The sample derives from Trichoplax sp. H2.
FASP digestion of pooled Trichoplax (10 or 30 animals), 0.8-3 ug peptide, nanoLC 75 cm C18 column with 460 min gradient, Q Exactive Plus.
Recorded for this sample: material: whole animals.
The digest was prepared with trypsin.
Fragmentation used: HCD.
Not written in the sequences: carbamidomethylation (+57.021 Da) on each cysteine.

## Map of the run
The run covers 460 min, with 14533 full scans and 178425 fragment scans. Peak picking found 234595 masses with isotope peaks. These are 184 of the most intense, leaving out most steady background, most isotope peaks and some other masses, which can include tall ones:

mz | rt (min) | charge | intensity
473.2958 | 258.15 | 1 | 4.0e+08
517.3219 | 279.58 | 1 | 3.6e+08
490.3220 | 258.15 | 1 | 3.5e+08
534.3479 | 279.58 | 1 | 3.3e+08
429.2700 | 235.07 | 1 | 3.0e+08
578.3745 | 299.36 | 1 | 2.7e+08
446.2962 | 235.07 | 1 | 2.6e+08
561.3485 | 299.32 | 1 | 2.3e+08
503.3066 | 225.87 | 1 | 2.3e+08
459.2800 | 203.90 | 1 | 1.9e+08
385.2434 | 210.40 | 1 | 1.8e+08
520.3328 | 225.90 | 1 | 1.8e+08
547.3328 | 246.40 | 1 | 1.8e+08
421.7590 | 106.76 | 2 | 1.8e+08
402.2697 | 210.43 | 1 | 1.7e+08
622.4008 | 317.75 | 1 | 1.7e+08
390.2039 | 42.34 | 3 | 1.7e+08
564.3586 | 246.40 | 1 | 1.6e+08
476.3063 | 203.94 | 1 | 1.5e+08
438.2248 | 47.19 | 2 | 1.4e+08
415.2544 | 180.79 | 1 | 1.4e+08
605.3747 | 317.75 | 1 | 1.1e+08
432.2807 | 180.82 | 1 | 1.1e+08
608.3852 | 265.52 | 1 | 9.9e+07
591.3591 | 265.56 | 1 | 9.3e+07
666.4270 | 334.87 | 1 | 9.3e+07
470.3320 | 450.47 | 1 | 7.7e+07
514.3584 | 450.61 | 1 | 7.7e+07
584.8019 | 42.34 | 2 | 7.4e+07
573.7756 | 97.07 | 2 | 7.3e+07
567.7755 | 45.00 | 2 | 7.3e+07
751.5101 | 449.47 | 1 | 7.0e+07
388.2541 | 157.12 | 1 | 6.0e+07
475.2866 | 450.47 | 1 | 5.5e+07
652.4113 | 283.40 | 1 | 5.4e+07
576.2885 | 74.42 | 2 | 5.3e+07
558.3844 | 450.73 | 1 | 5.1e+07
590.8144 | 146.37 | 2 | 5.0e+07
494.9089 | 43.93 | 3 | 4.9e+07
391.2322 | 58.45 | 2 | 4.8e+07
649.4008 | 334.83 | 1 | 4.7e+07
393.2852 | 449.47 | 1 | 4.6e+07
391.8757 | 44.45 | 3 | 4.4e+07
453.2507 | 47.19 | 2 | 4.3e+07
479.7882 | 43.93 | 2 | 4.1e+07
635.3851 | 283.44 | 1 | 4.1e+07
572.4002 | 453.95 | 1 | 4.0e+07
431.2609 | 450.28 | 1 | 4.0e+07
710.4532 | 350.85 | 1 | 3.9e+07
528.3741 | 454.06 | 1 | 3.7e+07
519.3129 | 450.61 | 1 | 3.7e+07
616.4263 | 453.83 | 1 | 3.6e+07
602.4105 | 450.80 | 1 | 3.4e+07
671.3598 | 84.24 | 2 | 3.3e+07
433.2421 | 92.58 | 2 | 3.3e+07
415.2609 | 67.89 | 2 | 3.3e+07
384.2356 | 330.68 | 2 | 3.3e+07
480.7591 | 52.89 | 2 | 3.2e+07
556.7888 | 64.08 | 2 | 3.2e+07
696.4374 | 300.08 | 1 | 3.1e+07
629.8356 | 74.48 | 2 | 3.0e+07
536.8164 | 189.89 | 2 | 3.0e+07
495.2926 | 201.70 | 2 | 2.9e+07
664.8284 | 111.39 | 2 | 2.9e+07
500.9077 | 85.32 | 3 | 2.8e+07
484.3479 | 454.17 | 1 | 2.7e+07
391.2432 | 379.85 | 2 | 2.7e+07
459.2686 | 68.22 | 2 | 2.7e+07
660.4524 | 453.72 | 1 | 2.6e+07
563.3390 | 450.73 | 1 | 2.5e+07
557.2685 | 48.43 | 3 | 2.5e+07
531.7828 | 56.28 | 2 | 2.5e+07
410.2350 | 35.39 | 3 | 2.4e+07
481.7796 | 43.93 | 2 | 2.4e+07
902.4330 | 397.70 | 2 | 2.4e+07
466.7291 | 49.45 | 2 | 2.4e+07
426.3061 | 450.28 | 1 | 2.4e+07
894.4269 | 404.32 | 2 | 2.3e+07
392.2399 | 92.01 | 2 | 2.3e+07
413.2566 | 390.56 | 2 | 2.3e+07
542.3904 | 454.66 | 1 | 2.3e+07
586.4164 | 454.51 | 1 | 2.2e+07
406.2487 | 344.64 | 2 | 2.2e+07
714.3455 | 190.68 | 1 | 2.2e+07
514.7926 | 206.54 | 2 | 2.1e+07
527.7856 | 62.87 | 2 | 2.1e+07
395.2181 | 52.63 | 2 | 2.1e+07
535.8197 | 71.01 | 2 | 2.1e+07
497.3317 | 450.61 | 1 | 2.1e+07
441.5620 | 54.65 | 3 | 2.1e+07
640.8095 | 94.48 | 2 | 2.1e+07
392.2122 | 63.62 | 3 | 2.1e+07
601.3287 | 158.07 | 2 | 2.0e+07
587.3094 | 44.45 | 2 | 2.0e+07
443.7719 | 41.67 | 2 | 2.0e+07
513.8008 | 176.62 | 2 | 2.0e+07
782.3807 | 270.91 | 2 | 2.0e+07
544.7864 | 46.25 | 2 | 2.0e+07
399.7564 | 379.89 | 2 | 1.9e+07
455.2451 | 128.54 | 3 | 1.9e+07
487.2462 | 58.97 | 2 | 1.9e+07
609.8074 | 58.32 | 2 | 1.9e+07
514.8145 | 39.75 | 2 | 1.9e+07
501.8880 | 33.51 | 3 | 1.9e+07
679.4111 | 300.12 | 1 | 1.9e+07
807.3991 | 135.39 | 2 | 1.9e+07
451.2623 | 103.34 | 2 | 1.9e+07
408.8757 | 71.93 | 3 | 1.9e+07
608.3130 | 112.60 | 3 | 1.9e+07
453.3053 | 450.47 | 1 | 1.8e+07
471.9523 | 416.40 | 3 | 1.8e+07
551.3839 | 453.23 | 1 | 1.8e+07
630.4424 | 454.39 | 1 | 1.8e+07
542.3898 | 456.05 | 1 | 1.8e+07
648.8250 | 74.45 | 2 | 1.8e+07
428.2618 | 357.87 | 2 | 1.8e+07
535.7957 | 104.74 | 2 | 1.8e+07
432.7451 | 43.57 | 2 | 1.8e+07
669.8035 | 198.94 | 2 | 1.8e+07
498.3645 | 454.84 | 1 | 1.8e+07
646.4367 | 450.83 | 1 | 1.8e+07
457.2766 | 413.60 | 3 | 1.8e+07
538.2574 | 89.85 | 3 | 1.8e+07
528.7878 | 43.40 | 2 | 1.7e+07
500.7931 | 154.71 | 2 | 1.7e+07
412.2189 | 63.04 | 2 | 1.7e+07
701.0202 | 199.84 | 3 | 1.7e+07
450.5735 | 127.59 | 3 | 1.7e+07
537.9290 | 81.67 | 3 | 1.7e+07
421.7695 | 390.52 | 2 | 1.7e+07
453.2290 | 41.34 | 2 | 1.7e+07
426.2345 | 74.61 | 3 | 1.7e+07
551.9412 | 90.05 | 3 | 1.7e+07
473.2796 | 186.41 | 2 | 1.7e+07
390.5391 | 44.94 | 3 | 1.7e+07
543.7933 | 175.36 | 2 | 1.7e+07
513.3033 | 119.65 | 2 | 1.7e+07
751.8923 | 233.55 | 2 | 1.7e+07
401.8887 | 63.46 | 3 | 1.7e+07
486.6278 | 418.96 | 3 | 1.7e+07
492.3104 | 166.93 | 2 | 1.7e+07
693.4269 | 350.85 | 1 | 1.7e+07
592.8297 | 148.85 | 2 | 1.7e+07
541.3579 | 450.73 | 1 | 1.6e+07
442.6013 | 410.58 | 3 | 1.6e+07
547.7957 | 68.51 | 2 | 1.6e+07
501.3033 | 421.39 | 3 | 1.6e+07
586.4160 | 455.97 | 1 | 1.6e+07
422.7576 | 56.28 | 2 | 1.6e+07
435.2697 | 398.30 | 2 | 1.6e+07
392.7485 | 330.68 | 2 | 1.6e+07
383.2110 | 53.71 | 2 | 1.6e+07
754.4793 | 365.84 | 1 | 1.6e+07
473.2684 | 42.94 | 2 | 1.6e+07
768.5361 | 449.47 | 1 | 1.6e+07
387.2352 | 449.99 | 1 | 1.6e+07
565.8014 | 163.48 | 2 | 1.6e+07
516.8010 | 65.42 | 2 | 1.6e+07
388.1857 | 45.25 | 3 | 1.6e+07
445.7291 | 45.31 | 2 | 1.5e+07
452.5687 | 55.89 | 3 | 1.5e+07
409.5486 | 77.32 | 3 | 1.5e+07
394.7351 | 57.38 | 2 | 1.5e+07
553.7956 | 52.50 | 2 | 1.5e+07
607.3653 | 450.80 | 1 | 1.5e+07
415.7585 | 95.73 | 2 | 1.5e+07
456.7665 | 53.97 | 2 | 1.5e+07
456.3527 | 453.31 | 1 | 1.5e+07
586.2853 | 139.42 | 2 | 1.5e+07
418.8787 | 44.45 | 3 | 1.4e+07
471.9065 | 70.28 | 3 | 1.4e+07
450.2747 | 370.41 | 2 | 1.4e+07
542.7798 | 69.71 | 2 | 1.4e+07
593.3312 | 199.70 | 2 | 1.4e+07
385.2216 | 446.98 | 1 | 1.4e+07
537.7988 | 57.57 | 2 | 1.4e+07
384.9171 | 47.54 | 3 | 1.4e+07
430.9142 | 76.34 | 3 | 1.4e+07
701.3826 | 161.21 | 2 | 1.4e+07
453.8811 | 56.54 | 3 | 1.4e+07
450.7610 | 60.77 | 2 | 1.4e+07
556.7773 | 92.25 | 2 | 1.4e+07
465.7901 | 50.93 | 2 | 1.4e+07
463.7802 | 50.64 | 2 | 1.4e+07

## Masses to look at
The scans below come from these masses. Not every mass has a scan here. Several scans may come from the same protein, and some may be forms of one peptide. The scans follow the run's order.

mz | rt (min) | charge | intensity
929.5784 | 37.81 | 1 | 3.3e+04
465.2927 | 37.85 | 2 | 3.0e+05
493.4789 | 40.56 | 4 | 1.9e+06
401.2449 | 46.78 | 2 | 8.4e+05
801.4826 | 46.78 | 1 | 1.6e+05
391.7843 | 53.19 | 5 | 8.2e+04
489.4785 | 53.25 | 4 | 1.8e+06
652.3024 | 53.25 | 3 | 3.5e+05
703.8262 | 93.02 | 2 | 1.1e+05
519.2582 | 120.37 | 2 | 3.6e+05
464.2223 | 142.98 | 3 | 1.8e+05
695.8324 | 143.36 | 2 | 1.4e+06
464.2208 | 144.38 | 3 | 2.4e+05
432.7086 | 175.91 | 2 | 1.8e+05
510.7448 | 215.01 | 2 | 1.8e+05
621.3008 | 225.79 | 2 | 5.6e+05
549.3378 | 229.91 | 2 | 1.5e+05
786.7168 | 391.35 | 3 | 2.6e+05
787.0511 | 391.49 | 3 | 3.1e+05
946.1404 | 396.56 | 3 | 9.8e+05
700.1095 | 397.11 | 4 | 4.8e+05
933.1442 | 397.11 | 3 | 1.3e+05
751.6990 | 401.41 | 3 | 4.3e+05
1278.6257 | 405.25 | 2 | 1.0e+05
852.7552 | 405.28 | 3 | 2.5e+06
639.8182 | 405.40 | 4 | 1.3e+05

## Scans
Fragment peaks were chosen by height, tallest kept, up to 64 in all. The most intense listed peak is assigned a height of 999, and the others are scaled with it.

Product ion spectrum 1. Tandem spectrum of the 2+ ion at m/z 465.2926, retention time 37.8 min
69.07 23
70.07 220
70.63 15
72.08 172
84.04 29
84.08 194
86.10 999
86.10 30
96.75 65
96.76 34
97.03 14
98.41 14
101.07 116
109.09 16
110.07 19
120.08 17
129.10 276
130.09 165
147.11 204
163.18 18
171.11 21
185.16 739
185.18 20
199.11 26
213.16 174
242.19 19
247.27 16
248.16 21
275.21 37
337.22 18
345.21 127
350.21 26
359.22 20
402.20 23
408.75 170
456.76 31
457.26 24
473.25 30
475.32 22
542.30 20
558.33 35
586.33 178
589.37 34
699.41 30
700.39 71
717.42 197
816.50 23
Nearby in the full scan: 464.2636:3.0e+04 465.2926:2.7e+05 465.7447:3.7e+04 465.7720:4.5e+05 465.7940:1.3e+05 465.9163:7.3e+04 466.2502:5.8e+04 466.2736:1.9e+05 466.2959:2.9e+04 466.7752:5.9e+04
Matches:
- IVQNSLKK (very high, 99%)
Annotated peaks: 147.11 = y1 | 275.21 = y2 | 475.32 = y4 | 589.37 = y5 | 717.42 = y6 | 359.22 = y6^2 | 816.50 = y7 | 408.75 = y7^2 | 213.16 = b2 | 129.10 = y1-H2O | 130.09 = y1-NH3 | 699.41 = y6-H2O | 700.39 = y6-NH3 | 350.21 = y6-H2O^2 | 185.16 = a2 | 242.19 = internal LK | 72.08 = imm(V) | 84.04 = imm(Q-NH3) | 84.08 = imm(K-NH3) | 86.10 = imm(L/I) | 101.07 = imm(Q)

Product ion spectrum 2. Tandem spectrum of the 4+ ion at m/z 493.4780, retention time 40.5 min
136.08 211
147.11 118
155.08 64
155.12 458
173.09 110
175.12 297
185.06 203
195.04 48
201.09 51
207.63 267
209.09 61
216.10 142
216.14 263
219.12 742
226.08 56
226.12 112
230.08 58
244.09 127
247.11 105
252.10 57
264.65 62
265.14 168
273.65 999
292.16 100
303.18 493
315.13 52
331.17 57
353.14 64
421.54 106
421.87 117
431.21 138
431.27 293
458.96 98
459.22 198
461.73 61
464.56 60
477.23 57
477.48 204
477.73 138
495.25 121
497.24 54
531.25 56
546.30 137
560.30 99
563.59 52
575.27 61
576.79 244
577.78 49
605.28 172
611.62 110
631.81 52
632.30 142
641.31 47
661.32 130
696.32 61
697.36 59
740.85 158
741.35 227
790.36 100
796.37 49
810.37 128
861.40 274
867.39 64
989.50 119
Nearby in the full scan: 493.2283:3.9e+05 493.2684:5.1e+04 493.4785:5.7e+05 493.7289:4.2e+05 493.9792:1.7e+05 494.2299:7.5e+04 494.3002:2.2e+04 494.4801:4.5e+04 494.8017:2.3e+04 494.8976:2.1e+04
Matches:
- M[Oxidation]VNEAEQYKAEDDKQR at M+1 (high, 90%)
Annotated peaks: 175.12 = y1 | 303.18 = y2 | 431.27 = y3 | 216.14 = y3^2 | 546.30 = y4 | 273.65 = y4^2 | 661.32 = y5 | 331.17 = y5^2 | 790.36 = y6 | 861.40 = y7 | 431.21 = y7^2 | 989.50 = y8 | 495.25 = y8^2 | 576.79 = y9^2 | 740.85 = y12^2 | 575.27 = y14^3 | 247.11 = b2 | 207.63 = y3-NH3^2 | 264.65 = y4-H2O^2 | 265.14 = y4-NH3^2 | 631.81 = y10-H2O^2 | 632.30 = y10-NH3^2 | 796.37 = y13-H2O^2 | 497.24 = b5-CH4SO | 219.12 = a2 | 477.23 = p-CH4SO^4 | 173.09 = internal EA-CO | 201.09 = internal EA | 216.10 = internal NE-CO | 226.08 = internal NE-H2O | 244.09 = internal NE | 292.16 = internal YK | 315.13 = internal NEA | 136.08 = imm(Y) | 477.48 = p-CH4SO^4 isotope | 477.73 = p-CH4SO^4 2nd isotope | 741.35 = y12^2 isotope

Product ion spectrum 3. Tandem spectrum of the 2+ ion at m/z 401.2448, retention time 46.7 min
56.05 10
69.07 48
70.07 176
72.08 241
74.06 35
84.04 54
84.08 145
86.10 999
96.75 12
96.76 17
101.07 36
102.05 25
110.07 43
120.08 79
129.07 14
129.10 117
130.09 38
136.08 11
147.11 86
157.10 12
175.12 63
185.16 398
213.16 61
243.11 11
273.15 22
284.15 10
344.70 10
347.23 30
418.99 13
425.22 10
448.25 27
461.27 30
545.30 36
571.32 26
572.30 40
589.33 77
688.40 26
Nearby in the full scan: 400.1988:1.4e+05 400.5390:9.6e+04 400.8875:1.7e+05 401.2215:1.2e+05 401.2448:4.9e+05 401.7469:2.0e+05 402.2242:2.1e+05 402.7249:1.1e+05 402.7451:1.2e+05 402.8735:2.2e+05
Relative to scan 1, the neutral mass is about 128.10 Da lighter. Recurring here: scan 1's b2 and y1. Moved by the same mass, divided by the ion's charge: scan 1's y4 to 347.23 (y3 here), y5 to 461.27 (y4 here), y6 to 589.33 (y5 here), y7 to 688.40 (y6 here), y7^2 to 344.70 (y6^2 here).
Matches:
- IVQNSLK (very high, 99%)
Annotated peaks: 147.11 = y1 | 347.23 = y3 | 461.27 = y4 | 589.33 = y5 | 688.40 = y6 | 344.70 = y6^2 | 213.16 = b2 | 129.10 = y1-H2O | 130.09 = y1-NH3 | 571.32 = y5-H2O | 572.30 = y5-NH3 | 185.16 = a2 | 243.11 = internal QN | 72.08 = imm(V) | 84.04 = imm(Q-NH3) | 84.08 = imm(K-NH3) | 86.10 = imm(L/I) | 101.07 = imm(Q)

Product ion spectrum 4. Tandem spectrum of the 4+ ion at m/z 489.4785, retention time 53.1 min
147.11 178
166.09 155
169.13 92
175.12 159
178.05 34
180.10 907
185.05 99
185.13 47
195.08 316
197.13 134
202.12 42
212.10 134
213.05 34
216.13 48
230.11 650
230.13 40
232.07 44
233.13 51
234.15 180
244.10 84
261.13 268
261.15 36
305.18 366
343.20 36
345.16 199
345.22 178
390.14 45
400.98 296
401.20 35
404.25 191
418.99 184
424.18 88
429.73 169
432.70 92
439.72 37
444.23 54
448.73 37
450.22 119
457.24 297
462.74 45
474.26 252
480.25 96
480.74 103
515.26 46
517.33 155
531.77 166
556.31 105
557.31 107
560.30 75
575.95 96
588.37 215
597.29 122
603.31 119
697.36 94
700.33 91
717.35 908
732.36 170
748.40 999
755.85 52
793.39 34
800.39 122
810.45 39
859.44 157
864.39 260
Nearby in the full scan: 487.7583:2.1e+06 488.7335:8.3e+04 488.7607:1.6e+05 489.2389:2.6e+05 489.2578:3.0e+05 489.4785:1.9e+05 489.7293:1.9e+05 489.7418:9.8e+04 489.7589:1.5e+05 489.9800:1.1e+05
Matches:
- DNSKDTTMDHLHAENVK (high, 90%)
Annotated peaks: 147.11 = y1 | 560.30 = y5 | 697.36 = y6 | 810.45 = y7 | 474.26 = y8^2 | 531.77 = y9^2 | 597.29 = y10^2 | 755.85 = y13^2 | 575.95 = y15^3 | 343.20 = y3-NH3 | 213.05 = b2-NH3
Probable second peptide in the scan: IM[Oxidation]NEEGLR (2+), giving 175.12 = y1 | 261.13 = b2 | 345.22 = y3 | 603.31 = y5 | 717.35 = y6 | 864.39 = y7

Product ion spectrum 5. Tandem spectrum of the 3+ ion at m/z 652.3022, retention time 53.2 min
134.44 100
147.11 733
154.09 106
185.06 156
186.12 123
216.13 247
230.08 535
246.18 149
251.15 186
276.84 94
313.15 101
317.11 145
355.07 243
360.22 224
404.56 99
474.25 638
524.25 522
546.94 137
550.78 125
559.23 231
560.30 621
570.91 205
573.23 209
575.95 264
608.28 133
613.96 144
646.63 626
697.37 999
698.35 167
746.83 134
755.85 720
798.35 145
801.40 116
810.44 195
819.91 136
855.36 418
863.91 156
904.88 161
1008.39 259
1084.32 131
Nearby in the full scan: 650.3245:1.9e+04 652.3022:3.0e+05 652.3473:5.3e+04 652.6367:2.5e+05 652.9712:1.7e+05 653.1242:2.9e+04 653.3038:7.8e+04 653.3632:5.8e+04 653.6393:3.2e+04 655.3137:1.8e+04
Same neutral mass as scan 4, in a different charge state and at about the same time. Shared peaks include that scan's y1, y5, y6, y7, y8^2 and y13^2.
Matches:
- DNSKDTTMDHLHAENVK (very high, 99%)
Annotated peaks: 147.11 = y1 | 246.18 = y2 | 360.22 = y3 | 560.30 = y5 | 697.37 = y6 | 810.44 = y7 | 474.25 = y8^2 | 755.85 = y13^2 | 819.91 = y14^2 | 613.96 = y16^3 | 230.08 = b2 | 317.11 = b3 | 1008.39 = b9 | 573.23 = b10^2 | 798.35 = b14^2 | 855.36 = b15^2 | 904.88 = b16^2 | 746.83 = y13-H2O^2 | 646.63 = p-NH3^3 | 216.13 = internal SK | 251.15 = internal HL

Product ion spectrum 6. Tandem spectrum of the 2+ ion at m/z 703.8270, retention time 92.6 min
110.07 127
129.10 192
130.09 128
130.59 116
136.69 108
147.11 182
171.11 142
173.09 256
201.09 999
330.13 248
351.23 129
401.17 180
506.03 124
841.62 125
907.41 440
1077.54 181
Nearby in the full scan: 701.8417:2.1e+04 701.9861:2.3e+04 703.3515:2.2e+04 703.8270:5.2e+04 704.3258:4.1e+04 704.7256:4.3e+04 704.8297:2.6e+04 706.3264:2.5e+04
Matches:
- AEEAVAM[Oxidation]AEEAAAK (high, 90%)
Annotated peaks: 147.11 = y1 | 907.41 = y9 | 201.09 = b2 | 330.13 = b3 | 401.17 = b4 | 129.10 = y1-H2O | 130.09 = y1-NH3 | 173.09 = a2 | 171.11 = internal AV

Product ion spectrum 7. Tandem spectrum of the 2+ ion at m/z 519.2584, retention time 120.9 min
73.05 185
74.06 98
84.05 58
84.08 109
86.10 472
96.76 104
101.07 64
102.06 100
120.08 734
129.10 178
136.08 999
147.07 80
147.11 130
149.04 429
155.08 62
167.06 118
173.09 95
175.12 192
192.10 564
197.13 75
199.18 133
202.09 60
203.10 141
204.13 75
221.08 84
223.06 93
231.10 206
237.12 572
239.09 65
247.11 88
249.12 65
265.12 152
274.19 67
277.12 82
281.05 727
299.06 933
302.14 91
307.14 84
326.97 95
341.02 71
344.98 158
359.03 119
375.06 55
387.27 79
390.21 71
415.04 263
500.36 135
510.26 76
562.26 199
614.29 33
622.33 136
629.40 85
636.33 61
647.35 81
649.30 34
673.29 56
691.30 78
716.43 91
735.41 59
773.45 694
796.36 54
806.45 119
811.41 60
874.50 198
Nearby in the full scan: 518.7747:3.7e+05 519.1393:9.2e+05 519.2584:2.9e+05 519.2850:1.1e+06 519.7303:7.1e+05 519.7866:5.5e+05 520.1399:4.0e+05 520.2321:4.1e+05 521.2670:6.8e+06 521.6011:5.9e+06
Matches:
- QLFDQVCK (high, 90%)
Annotated peaks: 147.11 = y1 | 307.14 = y2 | 649.30 = y5 | 796.36 = y6 | 129.10 = y1-H2O | 614.29 = b5-H2O | 101.07 = a1 | 510.26 = p-H2O^2 | 84.05 = imm(Q-NH3) | 84.08 = imm(K-NH3) | 86.10 = imm(L/I) | 120.08 = imm(F)
Probable second peptide in the scan: YTGSEILVR (2+), giving 175.12 = y1 | 265.12 = b2 | 274.19 = y2 | 387.27 = y3 | 500.36 = y4 | 629.40 = y5 | 716.43 = y6 | 773.45 = y7 | 874.50 = y8

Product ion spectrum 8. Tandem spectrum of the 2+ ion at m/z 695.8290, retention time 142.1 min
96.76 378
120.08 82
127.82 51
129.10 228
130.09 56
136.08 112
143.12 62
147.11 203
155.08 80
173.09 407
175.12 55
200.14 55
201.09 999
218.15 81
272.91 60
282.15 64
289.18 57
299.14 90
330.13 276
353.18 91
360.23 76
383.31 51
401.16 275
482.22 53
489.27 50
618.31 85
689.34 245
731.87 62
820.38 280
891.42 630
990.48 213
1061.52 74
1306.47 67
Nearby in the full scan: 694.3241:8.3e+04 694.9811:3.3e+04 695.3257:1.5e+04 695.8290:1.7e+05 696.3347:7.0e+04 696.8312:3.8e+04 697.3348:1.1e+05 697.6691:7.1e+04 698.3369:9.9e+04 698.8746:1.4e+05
Compared with scan 6, the neutral mass is about 16.00 Da lighter. The peaks in common include scan 6's b2, b3, b4 and y1. Shifted by that mass: that scan's y9 to 891.42.
Matches:
- AEEAVAMAEEAAAK (very high, 99%)
Annotated peaks: 147.11 = y1 | 218.15 = y2 | 289.18 = y3 | 360.23 = y4 | 489.27 = y5 | 618.31 = y6 | 689.34 = y7 | 820.38 = y8 | 891.42 = y9 | 990.48 = y10 | 1061.52 = y11 | 201.09 = b2 | 330.13 = b3 | 401.16 = b4 | 129.10 = y1-H2O | 130.09 = y1-NH3 | 200.14 = y2-H2O | 482.22 = b5-H2O | 173.09 = a2

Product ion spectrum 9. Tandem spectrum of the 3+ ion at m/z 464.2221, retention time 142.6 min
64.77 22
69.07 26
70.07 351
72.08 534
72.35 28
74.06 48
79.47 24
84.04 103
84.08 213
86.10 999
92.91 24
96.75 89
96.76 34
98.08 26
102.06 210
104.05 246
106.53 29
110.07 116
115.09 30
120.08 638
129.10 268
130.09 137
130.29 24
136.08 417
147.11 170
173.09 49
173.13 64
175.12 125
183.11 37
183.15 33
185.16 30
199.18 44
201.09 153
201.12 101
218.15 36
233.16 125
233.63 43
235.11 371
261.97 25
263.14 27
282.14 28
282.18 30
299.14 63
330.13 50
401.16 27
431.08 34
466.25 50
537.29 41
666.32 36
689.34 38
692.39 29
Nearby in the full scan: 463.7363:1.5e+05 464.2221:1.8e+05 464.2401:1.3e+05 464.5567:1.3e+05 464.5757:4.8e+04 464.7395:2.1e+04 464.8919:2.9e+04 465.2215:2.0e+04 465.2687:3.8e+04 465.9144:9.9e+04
Same neutral mass as scan 8, at another charge and at about the same time. Shared peaks include scan 8's b2, b3, b4, y1 and y2.
Matches:
- AEEAVAMAEEAAAK (high, 90%)
Annotated peaks: 147.11 = y1 | 74.06 = y1^2 | 218.15 = y2 | 201.09 = b2 | 330.13 = b3 | 401.16 = b4 | 129.10 = y1-H2O | 130.09 = y1-NH3 | 201.12 = y2-NH3 | 173.09 = a2 | 72.08 = imm(V) | 84.04 = imm(E-H2O) | 84.08 = imm(K-NH3) | 102.06 = imm(E) | 104.05 = imm(M)

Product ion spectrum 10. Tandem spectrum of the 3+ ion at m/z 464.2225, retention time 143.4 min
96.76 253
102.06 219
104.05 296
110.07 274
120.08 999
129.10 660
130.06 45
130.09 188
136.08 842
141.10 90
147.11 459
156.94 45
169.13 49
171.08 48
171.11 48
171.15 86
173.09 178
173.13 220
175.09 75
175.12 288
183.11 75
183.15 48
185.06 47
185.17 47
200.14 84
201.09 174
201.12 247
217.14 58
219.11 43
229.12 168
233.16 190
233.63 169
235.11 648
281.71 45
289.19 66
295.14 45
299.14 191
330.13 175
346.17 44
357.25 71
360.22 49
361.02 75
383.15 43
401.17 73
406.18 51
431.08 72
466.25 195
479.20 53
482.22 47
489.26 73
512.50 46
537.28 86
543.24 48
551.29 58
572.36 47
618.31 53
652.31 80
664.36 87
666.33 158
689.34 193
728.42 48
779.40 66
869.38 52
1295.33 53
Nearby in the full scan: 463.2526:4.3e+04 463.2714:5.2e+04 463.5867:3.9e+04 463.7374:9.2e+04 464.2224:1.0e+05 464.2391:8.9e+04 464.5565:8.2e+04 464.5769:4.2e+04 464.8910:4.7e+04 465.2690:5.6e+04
The same precursor as scan 9. Recurring here: that scan's b2, b3, b4 and y1.
Matches:
- AEEAVAMAEEAAAK (very high, 99%)
Annotated peaks: 147.11 = y1 | 289.19 = y3 | 360.22 = y4 | 489.26 = y5 | 618.31 = y6 | 689.34 = y7 | 201.09 = b2 | 330.13 = b3 | 401.17 = b4 | 129.10 = y1-H2O | 130.09 = y1-NH3 | 200.14 = y2-H2O | 201.12 = y2-NH3 | 383.15 = b4-H2O | 482.22 = b5-H2O | 173.09 = a2 | 102.06 = imm(E) | 104.05 = imm(M)

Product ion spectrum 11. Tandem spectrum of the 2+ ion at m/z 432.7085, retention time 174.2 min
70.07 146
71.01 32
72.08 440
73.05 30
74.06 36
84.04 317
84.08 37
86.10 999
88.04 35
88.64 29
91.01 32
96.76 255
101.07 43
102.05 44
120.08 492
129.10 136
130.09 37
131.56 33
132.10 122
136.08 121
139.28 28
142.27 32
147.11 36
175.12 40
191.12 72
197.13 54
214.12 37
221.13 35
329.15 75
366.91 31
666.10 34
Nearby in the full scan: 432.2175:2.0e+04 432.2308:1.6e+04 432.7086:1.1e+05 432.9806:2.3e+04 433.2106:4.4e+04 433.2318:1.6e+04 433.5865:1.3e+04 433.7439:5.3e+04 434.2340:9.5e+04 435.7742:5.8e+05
Matches:
- VNDFEQL (low, 45%)
Annotated peaks: 132.10 = y1 | 214.12 = b2 | 329.15 = b3 | 72.08 = imm(V) | 84.04 = imm(E-H2O) | 86.10 = imm(L/I) | 88.04 = imm(D) | 101.07 = imm(Q) | 102.05 = imm(E) | 120.08 = imm(F)

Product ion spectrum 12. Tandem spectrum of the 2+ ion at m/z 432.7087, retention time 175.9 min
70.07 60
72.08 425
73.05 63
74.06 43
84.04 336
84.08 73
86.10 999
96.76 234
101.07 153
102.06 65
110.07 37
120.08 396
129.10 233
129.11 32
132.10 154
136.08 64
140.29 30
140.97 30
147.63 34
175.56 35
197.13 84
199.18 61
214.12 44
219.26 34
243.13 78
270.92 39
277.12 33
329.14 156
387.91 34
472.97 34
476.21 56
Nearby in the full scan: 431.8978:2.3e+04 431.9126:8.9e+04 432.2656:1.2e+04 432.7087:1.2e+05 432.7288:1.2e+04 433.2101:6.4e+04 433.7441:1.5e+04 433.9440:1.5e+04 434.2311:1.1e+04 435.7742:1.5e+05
Matches:
- VNDFEQL (high, 95%)
Annotated peaks: 132.10 = y1 | 214.12 = b2 | 329.14 = b3 | 476.21 = b4 | 243.13 = y2-NH3 | 277.12 = internal FE | 72.08 = imm(V) | 84.04 = imm(E-H2O) | 86.10 = imm(L/I) | 101.07 = imm(Q) | 102.06 = imm(E) | 120.08 = imm(F)

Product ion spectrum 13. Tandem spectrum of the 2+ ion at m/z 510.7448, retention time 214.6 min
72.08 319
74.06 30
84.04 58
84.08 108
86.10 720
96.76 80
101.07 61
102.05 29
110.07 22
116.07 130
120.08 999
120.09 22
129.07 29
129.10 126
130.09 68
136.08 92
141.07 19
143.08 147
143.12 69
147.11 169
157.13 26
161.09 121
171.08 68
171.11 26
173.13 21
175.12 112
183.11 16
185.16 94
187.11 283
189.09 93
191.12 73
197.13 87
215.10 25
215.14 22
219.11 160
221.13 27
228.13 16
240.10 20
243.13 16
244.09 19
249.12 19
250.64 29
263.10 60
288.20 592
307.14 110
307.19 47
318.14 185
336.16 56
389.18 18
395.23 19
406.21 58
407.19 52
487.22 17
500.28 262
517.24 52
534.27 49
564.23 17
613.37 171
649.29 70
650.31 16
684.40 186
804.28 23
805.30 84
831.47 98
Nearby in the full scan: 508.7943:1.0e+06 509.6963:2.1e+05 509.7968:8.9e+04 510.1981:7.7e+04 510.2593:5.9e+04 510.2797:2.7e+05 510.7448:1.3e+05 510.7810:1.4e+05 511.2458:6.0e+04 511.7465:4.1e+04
Against scan 7, the neutral mass is about 17.03 Da lighter. Shared peaks include that scan's y1, y2 and y5.
Matches:
- [Gln->pyro-Glu]-QLFDQVCK (very high, 99%)
Annotated peaks: 147.11 = y1 | 307.14 = y2 | 406.21 = y3 | 534.27 = y4 | 649.29 = y5 | 487.22 = b4 | 129.10 = y1-H2O | 130.09 = y1-NH3 | 389.18 = y3-NH3 | 517.24 = y4-NH3 | 84.04 = a1 | 197.13 = a2 | 228.13 = internal QV | 244.09 = internal DQ | 263.10 = internal FD | 72.08 = imm(V) | 84.08 = imm(K-NH3) | 86.10 = imm(L/I) | 101.07 = imm(Q) | 120.08 = imm(F)

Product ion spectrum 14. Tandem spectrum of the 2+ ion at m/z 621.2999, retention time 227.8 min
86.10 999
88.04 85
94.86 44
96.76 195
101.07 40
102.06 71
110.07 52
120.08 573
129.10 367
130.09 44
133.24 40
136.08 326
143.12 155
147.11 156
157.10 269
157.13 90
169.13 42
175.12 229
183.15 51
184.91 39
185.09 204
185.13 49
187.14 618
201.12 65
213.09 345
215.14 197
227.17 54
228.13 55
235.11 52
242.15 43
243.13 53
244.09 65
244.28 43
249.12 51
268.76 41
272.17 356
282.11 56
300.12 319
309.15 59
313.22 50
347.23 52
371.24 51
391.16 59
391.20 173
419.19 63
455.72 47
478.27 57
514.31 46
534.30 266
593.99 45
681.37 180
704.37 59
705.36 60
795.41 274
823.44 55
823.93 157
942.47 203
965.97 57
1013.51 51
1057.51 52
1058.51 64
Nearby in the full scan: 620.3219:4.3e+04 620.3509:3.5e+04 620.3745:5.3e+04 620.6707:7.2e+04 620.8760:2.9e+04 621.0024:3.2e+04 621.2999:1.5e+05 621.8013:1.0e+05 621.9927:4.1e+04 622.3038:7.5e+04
Matches:
- SPDFNFYVPR (very high, 99%)
Annotated peaks: 175.12 = y1 | 272.17 = y2 | 371.24 = y3 | 534.30 = y4 | 681.37 = y5 | 795.41 = y6 | 942.47 = y7 | 1057.51 = y8 | 185.09 = b2 | 300.12 = b3 | 282.11 = b3-H2O | 157.10 = a2 | 88.04 = imm(D) | 120.08 = imm(F) | 136.08 = imm(Y) | 1058.51 = y8 isotope

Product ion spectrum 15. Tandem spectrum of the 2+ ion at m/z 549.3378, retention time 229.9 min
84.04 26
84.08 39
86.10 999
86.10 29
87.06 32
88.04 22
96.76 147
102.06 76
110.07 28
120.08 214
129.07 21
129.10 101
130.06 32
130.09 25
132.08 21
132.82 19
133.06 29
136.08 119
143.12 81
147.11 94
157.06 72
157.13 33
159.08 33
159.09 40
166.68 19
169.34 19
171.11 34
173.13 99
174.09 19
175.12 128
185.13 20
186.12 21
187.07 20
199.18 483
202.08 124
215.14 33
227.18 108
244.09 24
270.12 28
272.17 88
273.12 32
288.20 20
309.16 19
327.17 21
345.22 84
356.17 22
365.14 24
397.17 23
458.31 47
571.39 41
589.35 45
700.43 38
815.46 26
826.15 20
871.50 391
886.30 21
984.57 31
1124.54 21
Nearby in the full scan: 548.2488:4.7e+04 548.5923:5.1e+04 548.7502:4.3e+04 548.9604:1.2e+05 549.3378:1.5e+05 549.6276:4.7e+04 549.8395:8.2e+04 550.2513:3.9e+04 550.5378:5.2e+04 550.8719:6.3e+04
Matches:
- LLGNELIGIR (very high, 99%)
Annotated peaks: 175.12 = y1 | 288.20 = y2 | 345.22 = y3 | 458.31 = y4 | 571.39 = y5 | 700.43 = y6 | 871.50 = y8 | 984.57 = y9 | 227.18 = b2 | 199.18 = a2 | 143.12 = internal LG-CO | 171.11 = internal LG | 244.09 = internal NE | 84.04 = imm(E-H2O) | 86.10 = imm(L/I) | 87.06 = imm(N) | 102.06 = imm(E)

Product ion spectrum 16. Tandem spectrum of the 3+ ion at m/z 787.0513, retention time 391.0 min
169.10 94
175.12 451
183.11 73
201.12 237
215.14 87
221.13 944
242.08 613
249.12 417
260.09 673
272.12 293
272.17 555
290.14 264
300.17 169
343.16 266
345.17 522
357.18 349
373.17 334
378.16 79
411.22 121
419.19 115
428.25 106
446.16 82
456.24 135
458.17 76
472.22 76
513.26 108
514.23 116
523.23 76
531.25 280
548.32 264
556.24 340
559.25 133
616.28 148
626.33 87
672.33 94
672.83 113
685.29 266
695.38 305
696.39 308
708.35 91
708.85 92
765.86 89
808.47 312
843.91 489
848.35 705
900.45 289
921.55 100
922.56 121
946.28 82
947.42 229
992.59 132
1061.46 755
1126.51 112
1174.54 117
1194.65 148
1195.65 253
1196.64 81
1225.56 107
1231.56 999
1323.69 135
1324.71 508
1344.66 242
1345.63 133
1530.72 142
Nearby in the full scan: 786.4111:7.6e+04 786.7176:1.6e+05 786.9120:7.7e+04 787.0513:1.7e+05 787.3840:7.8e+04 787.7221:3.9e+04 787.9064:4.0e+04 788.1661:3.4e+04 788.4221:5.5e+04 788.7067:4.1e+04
Matches:
- GSDLWLGVDALGINVYEHEDR at M+1 (very high, 99%)
Annotated peaks: 175.12 = y1 | 290.14 = y2 | 419.19 = y3 | 556.24 = y4 | 685.29 = y5 | 848.35 = y6 | 947.42 = y7 | 1061.46 = y8 | 1174.54 = y9 | 1231.56 = y10 | 616.28 = y10^2 | 1344.66 = y11 | 672.83 = y11^2 | 708.35 = y12^2 | 1530.72 = y13 | 765.86 = y13^2 | 843.91 = y15^2 | 900.45 = y16^2 | 260.09 = b3 | 373.17 = b4 | 559.25 = b5 | 672.33 = b6 | 242.08 = b3-H2O | 345.17 = a4 | 531.25 = a5 | 272.12 = internal GVD | 343.16 = internal GVDA | 357.18 = internal DALG | 708.85 = y12^2 isotope

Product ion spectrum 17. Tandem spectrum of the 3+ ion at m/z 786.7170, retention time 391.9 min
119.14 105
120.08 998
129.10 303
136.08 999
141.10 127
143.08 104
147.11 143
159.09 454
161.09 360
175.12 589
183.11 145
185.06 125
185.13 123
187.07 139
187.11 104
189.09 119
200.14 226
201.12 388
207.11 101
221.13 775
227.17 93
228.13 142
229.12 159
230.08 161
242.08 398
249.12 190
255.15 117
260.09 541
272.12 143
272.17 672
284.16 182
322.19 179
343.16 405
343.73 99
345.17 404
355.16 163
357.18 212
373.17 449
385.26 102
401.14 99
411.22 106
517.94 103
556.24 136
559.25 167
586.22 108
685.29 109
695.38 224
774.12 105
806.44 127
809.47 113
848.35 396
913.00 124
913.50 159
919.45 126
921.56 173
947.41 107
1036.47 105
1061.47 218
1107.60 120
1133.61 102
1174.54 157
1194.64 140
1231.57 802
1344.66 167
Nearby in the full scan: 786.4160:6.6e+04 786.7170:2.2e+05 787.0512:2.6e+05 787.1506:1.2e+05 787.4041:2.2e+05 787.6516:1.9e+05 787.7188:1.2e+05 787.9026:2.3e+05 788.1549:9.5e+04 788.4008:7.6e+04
Matches:
- GSDLWLGVDALGINVYEHEDR (very high, 99%)
Annotated peaks: 175.12 = y1 | 556.24 = y4 | 685.29 = y5 | 848.35 = y6 | 947.41 = y7 | 1061.47 = y8 | 1174.54 = y9 | 1231.57 = y10 | 1344.66 = y11 | 260.09 = b3 | 373.17 = b4 | 559.25 = b5 | 242.08 = b3-H2O | 355.16 = b4-H2O | 345.17 = a4 | 272.12 = internal GVD | 343.16 = internal GVDA | 357.18 = internal DALG | 136.08 = imm(Y) | 159.09 = imm(W)

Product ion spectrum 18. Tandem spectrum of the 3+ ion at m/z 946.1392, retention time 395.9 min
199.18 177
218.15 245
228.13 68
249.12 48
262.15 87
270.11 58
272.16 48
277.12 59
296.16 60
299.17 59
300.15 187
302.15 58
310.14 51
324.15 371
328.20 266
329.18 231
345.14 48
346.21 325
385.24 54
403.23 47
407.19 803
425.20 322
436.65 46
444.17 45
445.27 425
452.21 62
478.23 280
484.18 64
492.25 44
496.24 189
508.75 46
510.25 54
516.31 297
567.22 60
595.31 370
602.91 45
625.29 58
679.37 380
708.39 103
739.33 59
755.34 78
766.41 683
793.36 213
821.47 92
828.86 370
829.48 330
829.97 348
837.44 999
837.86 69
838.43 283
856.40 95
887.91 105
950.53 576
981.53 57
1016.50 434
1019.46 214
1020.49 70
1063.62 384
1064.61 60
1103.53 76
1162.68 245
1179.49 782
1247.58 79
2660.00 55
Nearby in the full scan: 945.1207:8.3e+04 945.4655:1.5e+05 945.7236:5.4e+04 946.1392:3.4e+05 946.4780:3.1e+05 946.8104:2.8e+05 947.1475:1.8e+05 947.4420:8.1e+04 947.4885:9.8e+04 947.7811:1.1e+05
Matches:
- EGIINDDVYCPPETAVLLASYAVQAK (very high, 99%)
Annotated peaks: 218.15 = y2 | 346.21 = y3 | 445.27 = y4 | 516.31 = y5 | 679.37 = y6 | 766.41 = y7 | 837.44 = y8 | 950.53 = y9 | 1063.62 = y10 | 1162.68 = y11 | 300.15 = b3 | 856.40 = b8 | 1019.46 = b9 | 1179.49 = b10 | 328.20 = y3-H2O | 329.18 = y3-NH3 | 510.25 = b5-NH3 | 272.16 = a3 | 228.13 = internal IN | 299.17 = internal AVQ | 324.15 = internal PPE | 385.24 = internal TAVL | 425.20 = internal PPET | 444.17 = internal NDDV | 484.18 = internal CPPE | 496.24 = internal PPETA | 595.31 = internal PPETAV

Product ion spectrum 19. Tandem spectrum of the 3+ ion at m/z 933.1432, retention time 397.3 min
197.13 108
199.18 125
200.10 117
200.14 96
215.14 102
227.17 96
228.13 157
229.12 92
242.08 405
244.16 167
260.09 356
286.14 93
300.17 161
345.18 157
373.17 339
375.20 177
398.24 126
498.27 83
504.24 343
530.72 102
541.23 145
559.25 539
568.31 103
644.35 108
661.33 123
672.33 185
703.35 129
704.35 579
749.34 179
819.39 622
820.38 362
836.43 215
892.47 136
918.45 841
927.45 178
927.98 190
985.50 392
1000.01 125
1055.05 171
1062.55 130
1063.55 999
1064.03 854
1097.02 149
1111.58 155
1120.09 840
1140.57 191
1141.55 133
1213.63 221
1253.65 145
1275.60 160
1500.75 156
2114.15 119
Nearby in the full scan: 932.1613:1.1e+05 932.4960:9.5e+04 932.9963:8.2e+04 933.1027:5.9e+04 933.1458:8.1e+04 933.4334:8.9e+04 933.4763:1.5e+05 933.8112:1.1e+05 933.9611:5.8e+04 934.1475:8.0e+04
Relative to scan 17, the neutral mass is about 439.28 Da heavier. The peaks in common include scan 17's b3, b4 and b5. Moved by the same mass: that scan's y8 to 1500.75 (y12 here).
Matches:
- GSDLWLGVDALGINVYEHEDRLTPK (high, 90%)
Annotated peaks: 244.16 = y2 | 498.27 = y8^2 | 1500.75 = y12 | 892.47 = y15^2 | 927.98 = y16^2 | 985.50 = y17^2 | 1063.55 = y19^2 | 1120.09 = y20^2 | 260.09 = b3 | 373.17 = b4 | 559.25 = b5 | 672.33 = b6 | 1055.05 = y19-NH3^2 | 1111.58 = y20-NH3^2 | 242.08 = b3-H2O | 541.23 = b5-H2O | 345.18 = a4 | 197.13 = internal LT-H2O | 200.14 = internal IN-CO | 215.14 = internal LT | 228.13 = internal IN | 229.12 = internal DL | 286.14 = internal VDA | 300.17 = internal LW | 398.24 = internal LGIN

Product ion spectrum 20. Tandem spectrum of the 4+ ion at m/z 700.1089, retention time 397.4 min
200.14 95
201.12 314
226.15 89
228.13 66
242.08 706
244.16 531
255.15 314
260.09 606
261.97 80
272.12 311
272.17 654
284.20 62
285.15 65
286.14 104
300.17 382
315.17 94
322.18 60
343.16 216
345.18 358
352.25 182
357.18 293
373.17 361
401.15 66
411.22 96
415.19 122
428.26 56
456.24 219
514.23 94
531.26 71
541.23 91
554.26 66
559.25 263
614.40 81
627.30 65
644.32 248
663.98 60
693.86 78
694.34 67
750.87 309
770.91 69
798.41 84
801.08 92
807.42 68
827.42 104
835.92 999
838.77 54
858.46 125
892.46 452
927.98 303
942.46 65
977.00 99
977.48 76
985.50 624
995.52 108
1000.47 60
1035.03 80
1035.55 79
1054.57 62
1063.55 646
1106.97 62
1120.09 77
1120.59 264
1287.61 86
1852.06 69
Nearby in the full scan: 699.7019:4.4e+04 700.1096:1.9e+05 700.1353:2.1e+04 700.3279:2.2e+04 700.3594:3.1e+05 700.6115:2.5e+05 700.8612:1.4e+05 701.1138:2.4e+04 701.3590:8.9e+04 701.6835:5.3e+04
Same neutral mass as scan 19, at another charge and at about the same time. Recurring here: that scan's b4, b5, y2, y15^2, y16^2, y17^2, y19^2 and y20^2.
Matches:
- GSDLWLGVDALGINVYEHEDRLTPK (very high, 99%)
Annotated peaks: 244.16 = y2 | 614.40 = y5 | 858.46 = y7 | 995.52 = y8 | 644.32 = y10^2 | 693.86 = y11^2 | 750.87 = y12^2 | 807.42 = y13^2 | 835.92 = y14^2 | 892.46 = y15^2 | 927.98 = y16^2 | 985.50 = y17^2 | 1035.03 = y18^2 | 1063.55 = y19^2 | 1120.09 = y20^2 | 260.09 = b3 | 373.17 = b4 | 559.25 = b5 | 226.15 = y2-H2O | 798.41 = y13-H2O^2 | 827.42 = y14-NH3^2 | 977.00 = y17-NH3^2 | 242.08 = b3-H2O | 541.23 = b5-H2O | 345.18 = a4 | 531.26 = a5 | 228.13 = internal IN | 272.12 = internal GVD | 272.17 = internal LW-CO | 284.20 = internal LGI | 285.15 = internal GIN | 286.14 = internal VDA | 300.17 = internal LW | 343.16 = internal GVDA | 415.19 = internal DLW

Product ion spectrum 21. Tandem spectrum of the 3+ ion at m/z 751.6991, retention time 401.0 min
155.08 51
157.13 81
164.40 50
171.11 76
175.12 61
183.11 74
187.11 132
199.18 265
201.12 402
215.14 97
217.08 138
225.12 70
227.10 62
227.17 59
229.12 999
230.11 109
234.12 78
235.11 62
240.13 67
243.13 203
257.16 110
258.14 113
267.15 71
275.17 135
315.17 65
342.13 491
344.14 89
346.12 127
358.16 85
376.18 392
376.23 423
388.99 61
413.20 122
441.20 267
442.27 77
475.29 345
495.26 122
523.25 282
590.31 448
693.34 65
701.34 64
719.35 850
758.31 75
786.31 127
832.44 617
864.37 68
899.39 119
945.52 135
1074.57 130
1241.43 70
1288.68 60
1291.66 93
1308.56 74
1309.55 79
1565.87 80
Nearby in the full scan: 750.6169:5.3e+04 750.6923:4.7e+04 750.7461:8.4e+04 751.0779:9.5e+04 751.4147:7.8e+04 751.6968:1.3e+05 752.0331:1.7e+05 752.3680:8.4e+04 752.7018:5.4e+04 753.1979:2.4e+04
Matches:
- VEFFPEDVSEELIEDVTQK (very high, 99%)
Annotated peaks: 275.17 = y2 | 475.29 = y4 | 590.31 = y5 | 719.35 = y6 | 832.44 = y7 | 945.52 = y8 | 1074.57 = y9 | 229.12 = b2 | 523.25 = b4 | 864.37 = b7 | 1308.56 = b11 | 257.16 = y2-H2O | 258.14 = y2-NH3 | 701.34 = y6-H2O | 201.12 = a2 | 187.11 = internal VS | 199.18 = internal LI-CO | 215.14 = internal EL-CO | 217.08 = internal SE | 225.12 = internal EL-H2O | 227.10 = internal PE | 227.17 = internal LI | 230.11 = internal TQ | 243.13 = internal EL | 342.13 = internal PED | 344.14 = internal EDV | 346.12 = internal SEE | 358.16 = internal IED | 441.20 = internal PEDV

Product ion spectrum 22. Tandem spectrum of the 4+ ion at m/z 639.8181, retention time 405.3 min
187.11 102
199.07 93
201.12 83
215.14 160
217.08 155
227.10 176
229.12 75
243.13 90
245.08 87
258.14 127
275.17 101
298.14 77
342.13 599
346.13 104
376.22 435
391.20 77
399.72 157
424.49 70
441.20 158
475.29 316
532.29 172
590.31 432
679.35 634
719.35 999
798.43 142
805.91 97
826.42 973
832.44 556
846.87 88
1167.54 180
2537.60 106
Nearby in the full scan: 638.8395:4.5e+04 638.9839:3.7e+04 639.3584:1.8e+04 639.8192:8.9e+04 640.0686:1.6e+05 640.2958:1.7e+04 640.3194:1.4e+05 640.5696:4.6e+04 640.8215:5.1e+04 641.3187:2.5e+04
Relative to scan 21, the neutral mass is about 303.17 Da heavier. The peaks in common include scan 21's y2, y4, y5, y6 and y7. Shifted by that mass: scan 21's b2 to 532.29 (b4 here), b4 to 826.42 (b6 here), b7 to 1167.54 (b9 here).
Matches:
- FRVEFFPEDVSEELIEDVTQK (very high, 99%)
Annotated peaks: 275.17 = y2 | 376.22 = y3 | 475.29 = y4 | 590.31 = y5 | 719.35 = y6 | 832.44 = y7 | 532.29 = b4 | 679.35 = b5 | 826.42 = b6 | 1167.54 = b9 | 258.14 = y2-NH3 | 798.43 = a6 | 187.11 = internal VS | 199.07 = internal SE-H2O | 201.12 = internal VT | 215.14 = internal EL-CO | 217.08 = internal SE | 227.10 = internal PE | 229.12 = internal VE | 243.13 = internal EL | 245.08 = internal ED | 342.13 = internal PED | 346.13 = internal SEE | 441.20 = internal PEDV

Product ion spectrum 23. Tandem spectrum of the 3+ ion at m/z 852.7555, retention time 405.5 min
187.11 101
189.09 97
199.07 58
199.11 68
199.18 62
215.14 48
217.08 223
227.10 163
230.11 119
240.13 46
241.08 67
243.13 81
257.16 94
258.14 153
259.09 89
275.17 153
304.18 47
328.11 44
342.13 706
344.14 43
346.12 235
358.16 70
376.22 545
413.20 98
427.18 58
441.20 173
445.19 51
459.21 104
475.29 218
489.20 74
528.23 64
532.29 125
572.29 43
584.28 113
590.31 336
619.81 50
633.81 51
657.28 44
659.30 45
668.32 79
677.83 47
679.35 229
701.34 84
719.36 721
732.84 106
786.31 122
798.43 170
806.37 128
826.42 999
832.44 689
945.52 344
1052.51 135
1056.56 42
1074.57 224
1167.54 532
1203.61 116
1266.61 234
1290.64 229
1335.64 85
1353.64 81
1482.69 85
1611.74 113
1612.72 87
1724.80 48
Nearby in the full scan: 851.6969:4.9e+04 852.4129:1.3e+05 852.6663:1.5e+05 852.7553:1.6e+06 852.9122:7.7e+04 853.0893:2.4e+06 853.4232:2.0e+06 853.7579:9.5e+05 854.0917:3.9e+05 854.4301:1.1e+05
The same neutral mass as scan 22, at another charge and at about the same time. Shared peaks include that scan's b6, b9, y2, y3, y4, y5, y6 and y7.
Matches:
- FRVEFFPEDVSEELIEDVTQK (very high, 99%)
Annotated peaks: 275.17 = y2 | 376.22 = y3 | 475.29 = y4 | 590.31 = y5 | 719.36 = y6 | 832.44 = y7 | 945.52 = y8 | 1074.57 = y9 | 1203.61 = y10 | 1290.64 = y11 | 304.18 = b2 | 532.29 = b4 | 679.35 = b5 | 826.42 = b6 | 1052.51 = b8 | 1167.54 = b9 | 584.28 = b9^2 | 1266.61 = b10 | 633.81 = b10^2 | 1353.64 = b11 | 1482.69 = b12 | 1611.74 = b13 | 806.37 = b13^2 | 1724.80 = b14 | 257.16 = y2-H2O | 258.14 = y2-NH3 | 701.34 = y6-H2O | 1056.56 = y9-H2O | 1335.64 = b11-H2O | 668.32 = b11-H2O^2 | 732.84 = b12-H2O^2 | 798.43 = a6 | 187.11 = internal VS | 189.09 = internal SE-CO | 199.07 = internal SE-H2O | 199.11 = internal PE-CO | 215.14 = internal EL-CO | 217.08 = internal SE | 227.10 = internal PE | 230.11 = internal TQ | 241.08 = internal EE-H2O | 243.13 = internal EL | 259.09 = internal EE | 328.11 = internal SEE-H2O | 342.13 = internal PED | 344.14 = internal EDV | 346.12 = internal SEE | 358.16 = internal IED | 441.20 = internal PEDV | 445.19 = internal VSEE | 459.21 = internal SEEL | 489.20 = internal FPED | 528.23 = internal PEDVS

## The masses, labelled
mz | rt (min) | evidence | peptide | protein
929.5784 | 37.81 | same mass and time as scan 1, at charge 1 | IVQNSLKK | FERM domain-containing protein (B3RY21)
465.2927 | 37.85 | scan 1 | IVQNSLKK | FERM domain-containing protein (B3RY21)
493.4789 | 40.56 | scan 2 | M[Oxidation]VNEAEQYKAEDDKQR at M+1 | Heat shock cognate protein 70 (B3S8M5)
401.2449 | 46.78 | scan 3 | IVQNSLK | FERM domain-containing protein (B3RY21)
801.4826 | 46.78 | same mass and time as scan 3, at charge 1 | IVQNSLK | FERM domain-containing protein (B3RY21)
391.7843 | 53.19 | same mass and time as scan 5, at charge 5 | DNSKDTTMDHLHAENVK | FERM domain-containing protein (B3RY21)
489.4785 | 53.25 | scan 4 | DNSKDTTMDHLHAENVK | FERM domain-containing protein (B3RY21)
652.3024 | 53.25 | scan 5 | DNSKDTTMDHLHAENVK | FERM domain-containing protein (B3RY21)
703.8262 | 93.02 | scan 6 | AEEAVAM[Oxidation]AEEAAAK | FERM domain-containing protein (B3RY21)
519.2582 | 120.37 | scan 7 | QLFDQVCK | FERM domain-containing protein (B3RY21)
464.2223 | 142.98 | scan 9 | AEEAVAMAEEAAAK | FERM domain-containing protein (B3RY21)
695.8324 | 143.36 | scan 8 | AEEAVAMAEEAAAK | FERM domain-containing protein (B3RY21)
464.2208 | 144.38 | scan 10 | AEEAVAMAEEAAAK | FERM domain-containing protein (B3RY21)
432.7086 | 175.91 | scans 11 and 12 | VNDFEQL | FERM domain-containing protein (B3RY21)
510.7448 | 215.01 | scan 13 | [Gln->pyro-Glu]-QLFDQVCK | FERM domain-containing protein (B3RY21)
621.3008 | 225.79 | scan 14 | SPDFNFYVPR | FERM domain-containing protein (B3RY21)
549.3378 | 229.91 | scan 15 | LLGNELIGIR | FERM domain-containing protein (B3RY21)
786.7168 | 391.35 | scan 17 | GSDLWLGVDALGINVYEHEDR | FERM domain-containing protein (B3RY21)
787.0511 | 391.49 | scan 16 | GSDLWLGVDALGINVYEHEDR at M+1 | FERM domain-containing protein (B3RY21)
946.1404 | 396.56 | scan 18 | EGIINDDVYCPPETAVLLASYAVQAK | FERM domain-containing protein (B3RY21)
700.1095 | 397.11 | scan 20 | GSDLWLGVDALGINVYEHEDRLTPK | FERM domain-containing protein (B3RY21)
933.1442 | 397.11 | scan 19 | GSDLWLGVDALGINVYEHEDRLTPK | FERM domain-containing protein (B3RY21)
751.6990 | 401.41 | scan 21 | VEFFPEDVSEELIEDVTQK | FERM domain-containing protein (B3RY21)
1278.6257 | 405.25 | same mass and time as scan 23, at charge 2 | FRVEFFPEDVSEELIEDVTQK | FERM domain-containing protein (B3RY21)
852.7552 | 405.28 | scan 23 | FRVEFFPEDVSEELIEDVTQK | FERM domain-containing protein (B3RY21)
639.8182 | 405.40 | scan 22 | FRVEFFPEDVSEELIEDVTQK | FERM domain-containing protein (B3RY21)

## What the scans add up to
- Scans 1, 3, 4, 5, 6, 7, 8, 9, 10, 12, 13, 14, 15, 16, 17, 18, 19, 20, 21, 22 and 23: 13 peptides of FERM domain-containing protein (TRIADDRAFT_25177, B3RY21, Trichoplax adhaerens). These scans cover residues 24-31, 76-96, 104-129, 209-233, 260-269, 349-356, 420-433, 500-526 and 547-553 of its 553 residues. Scan 11 may belong here too.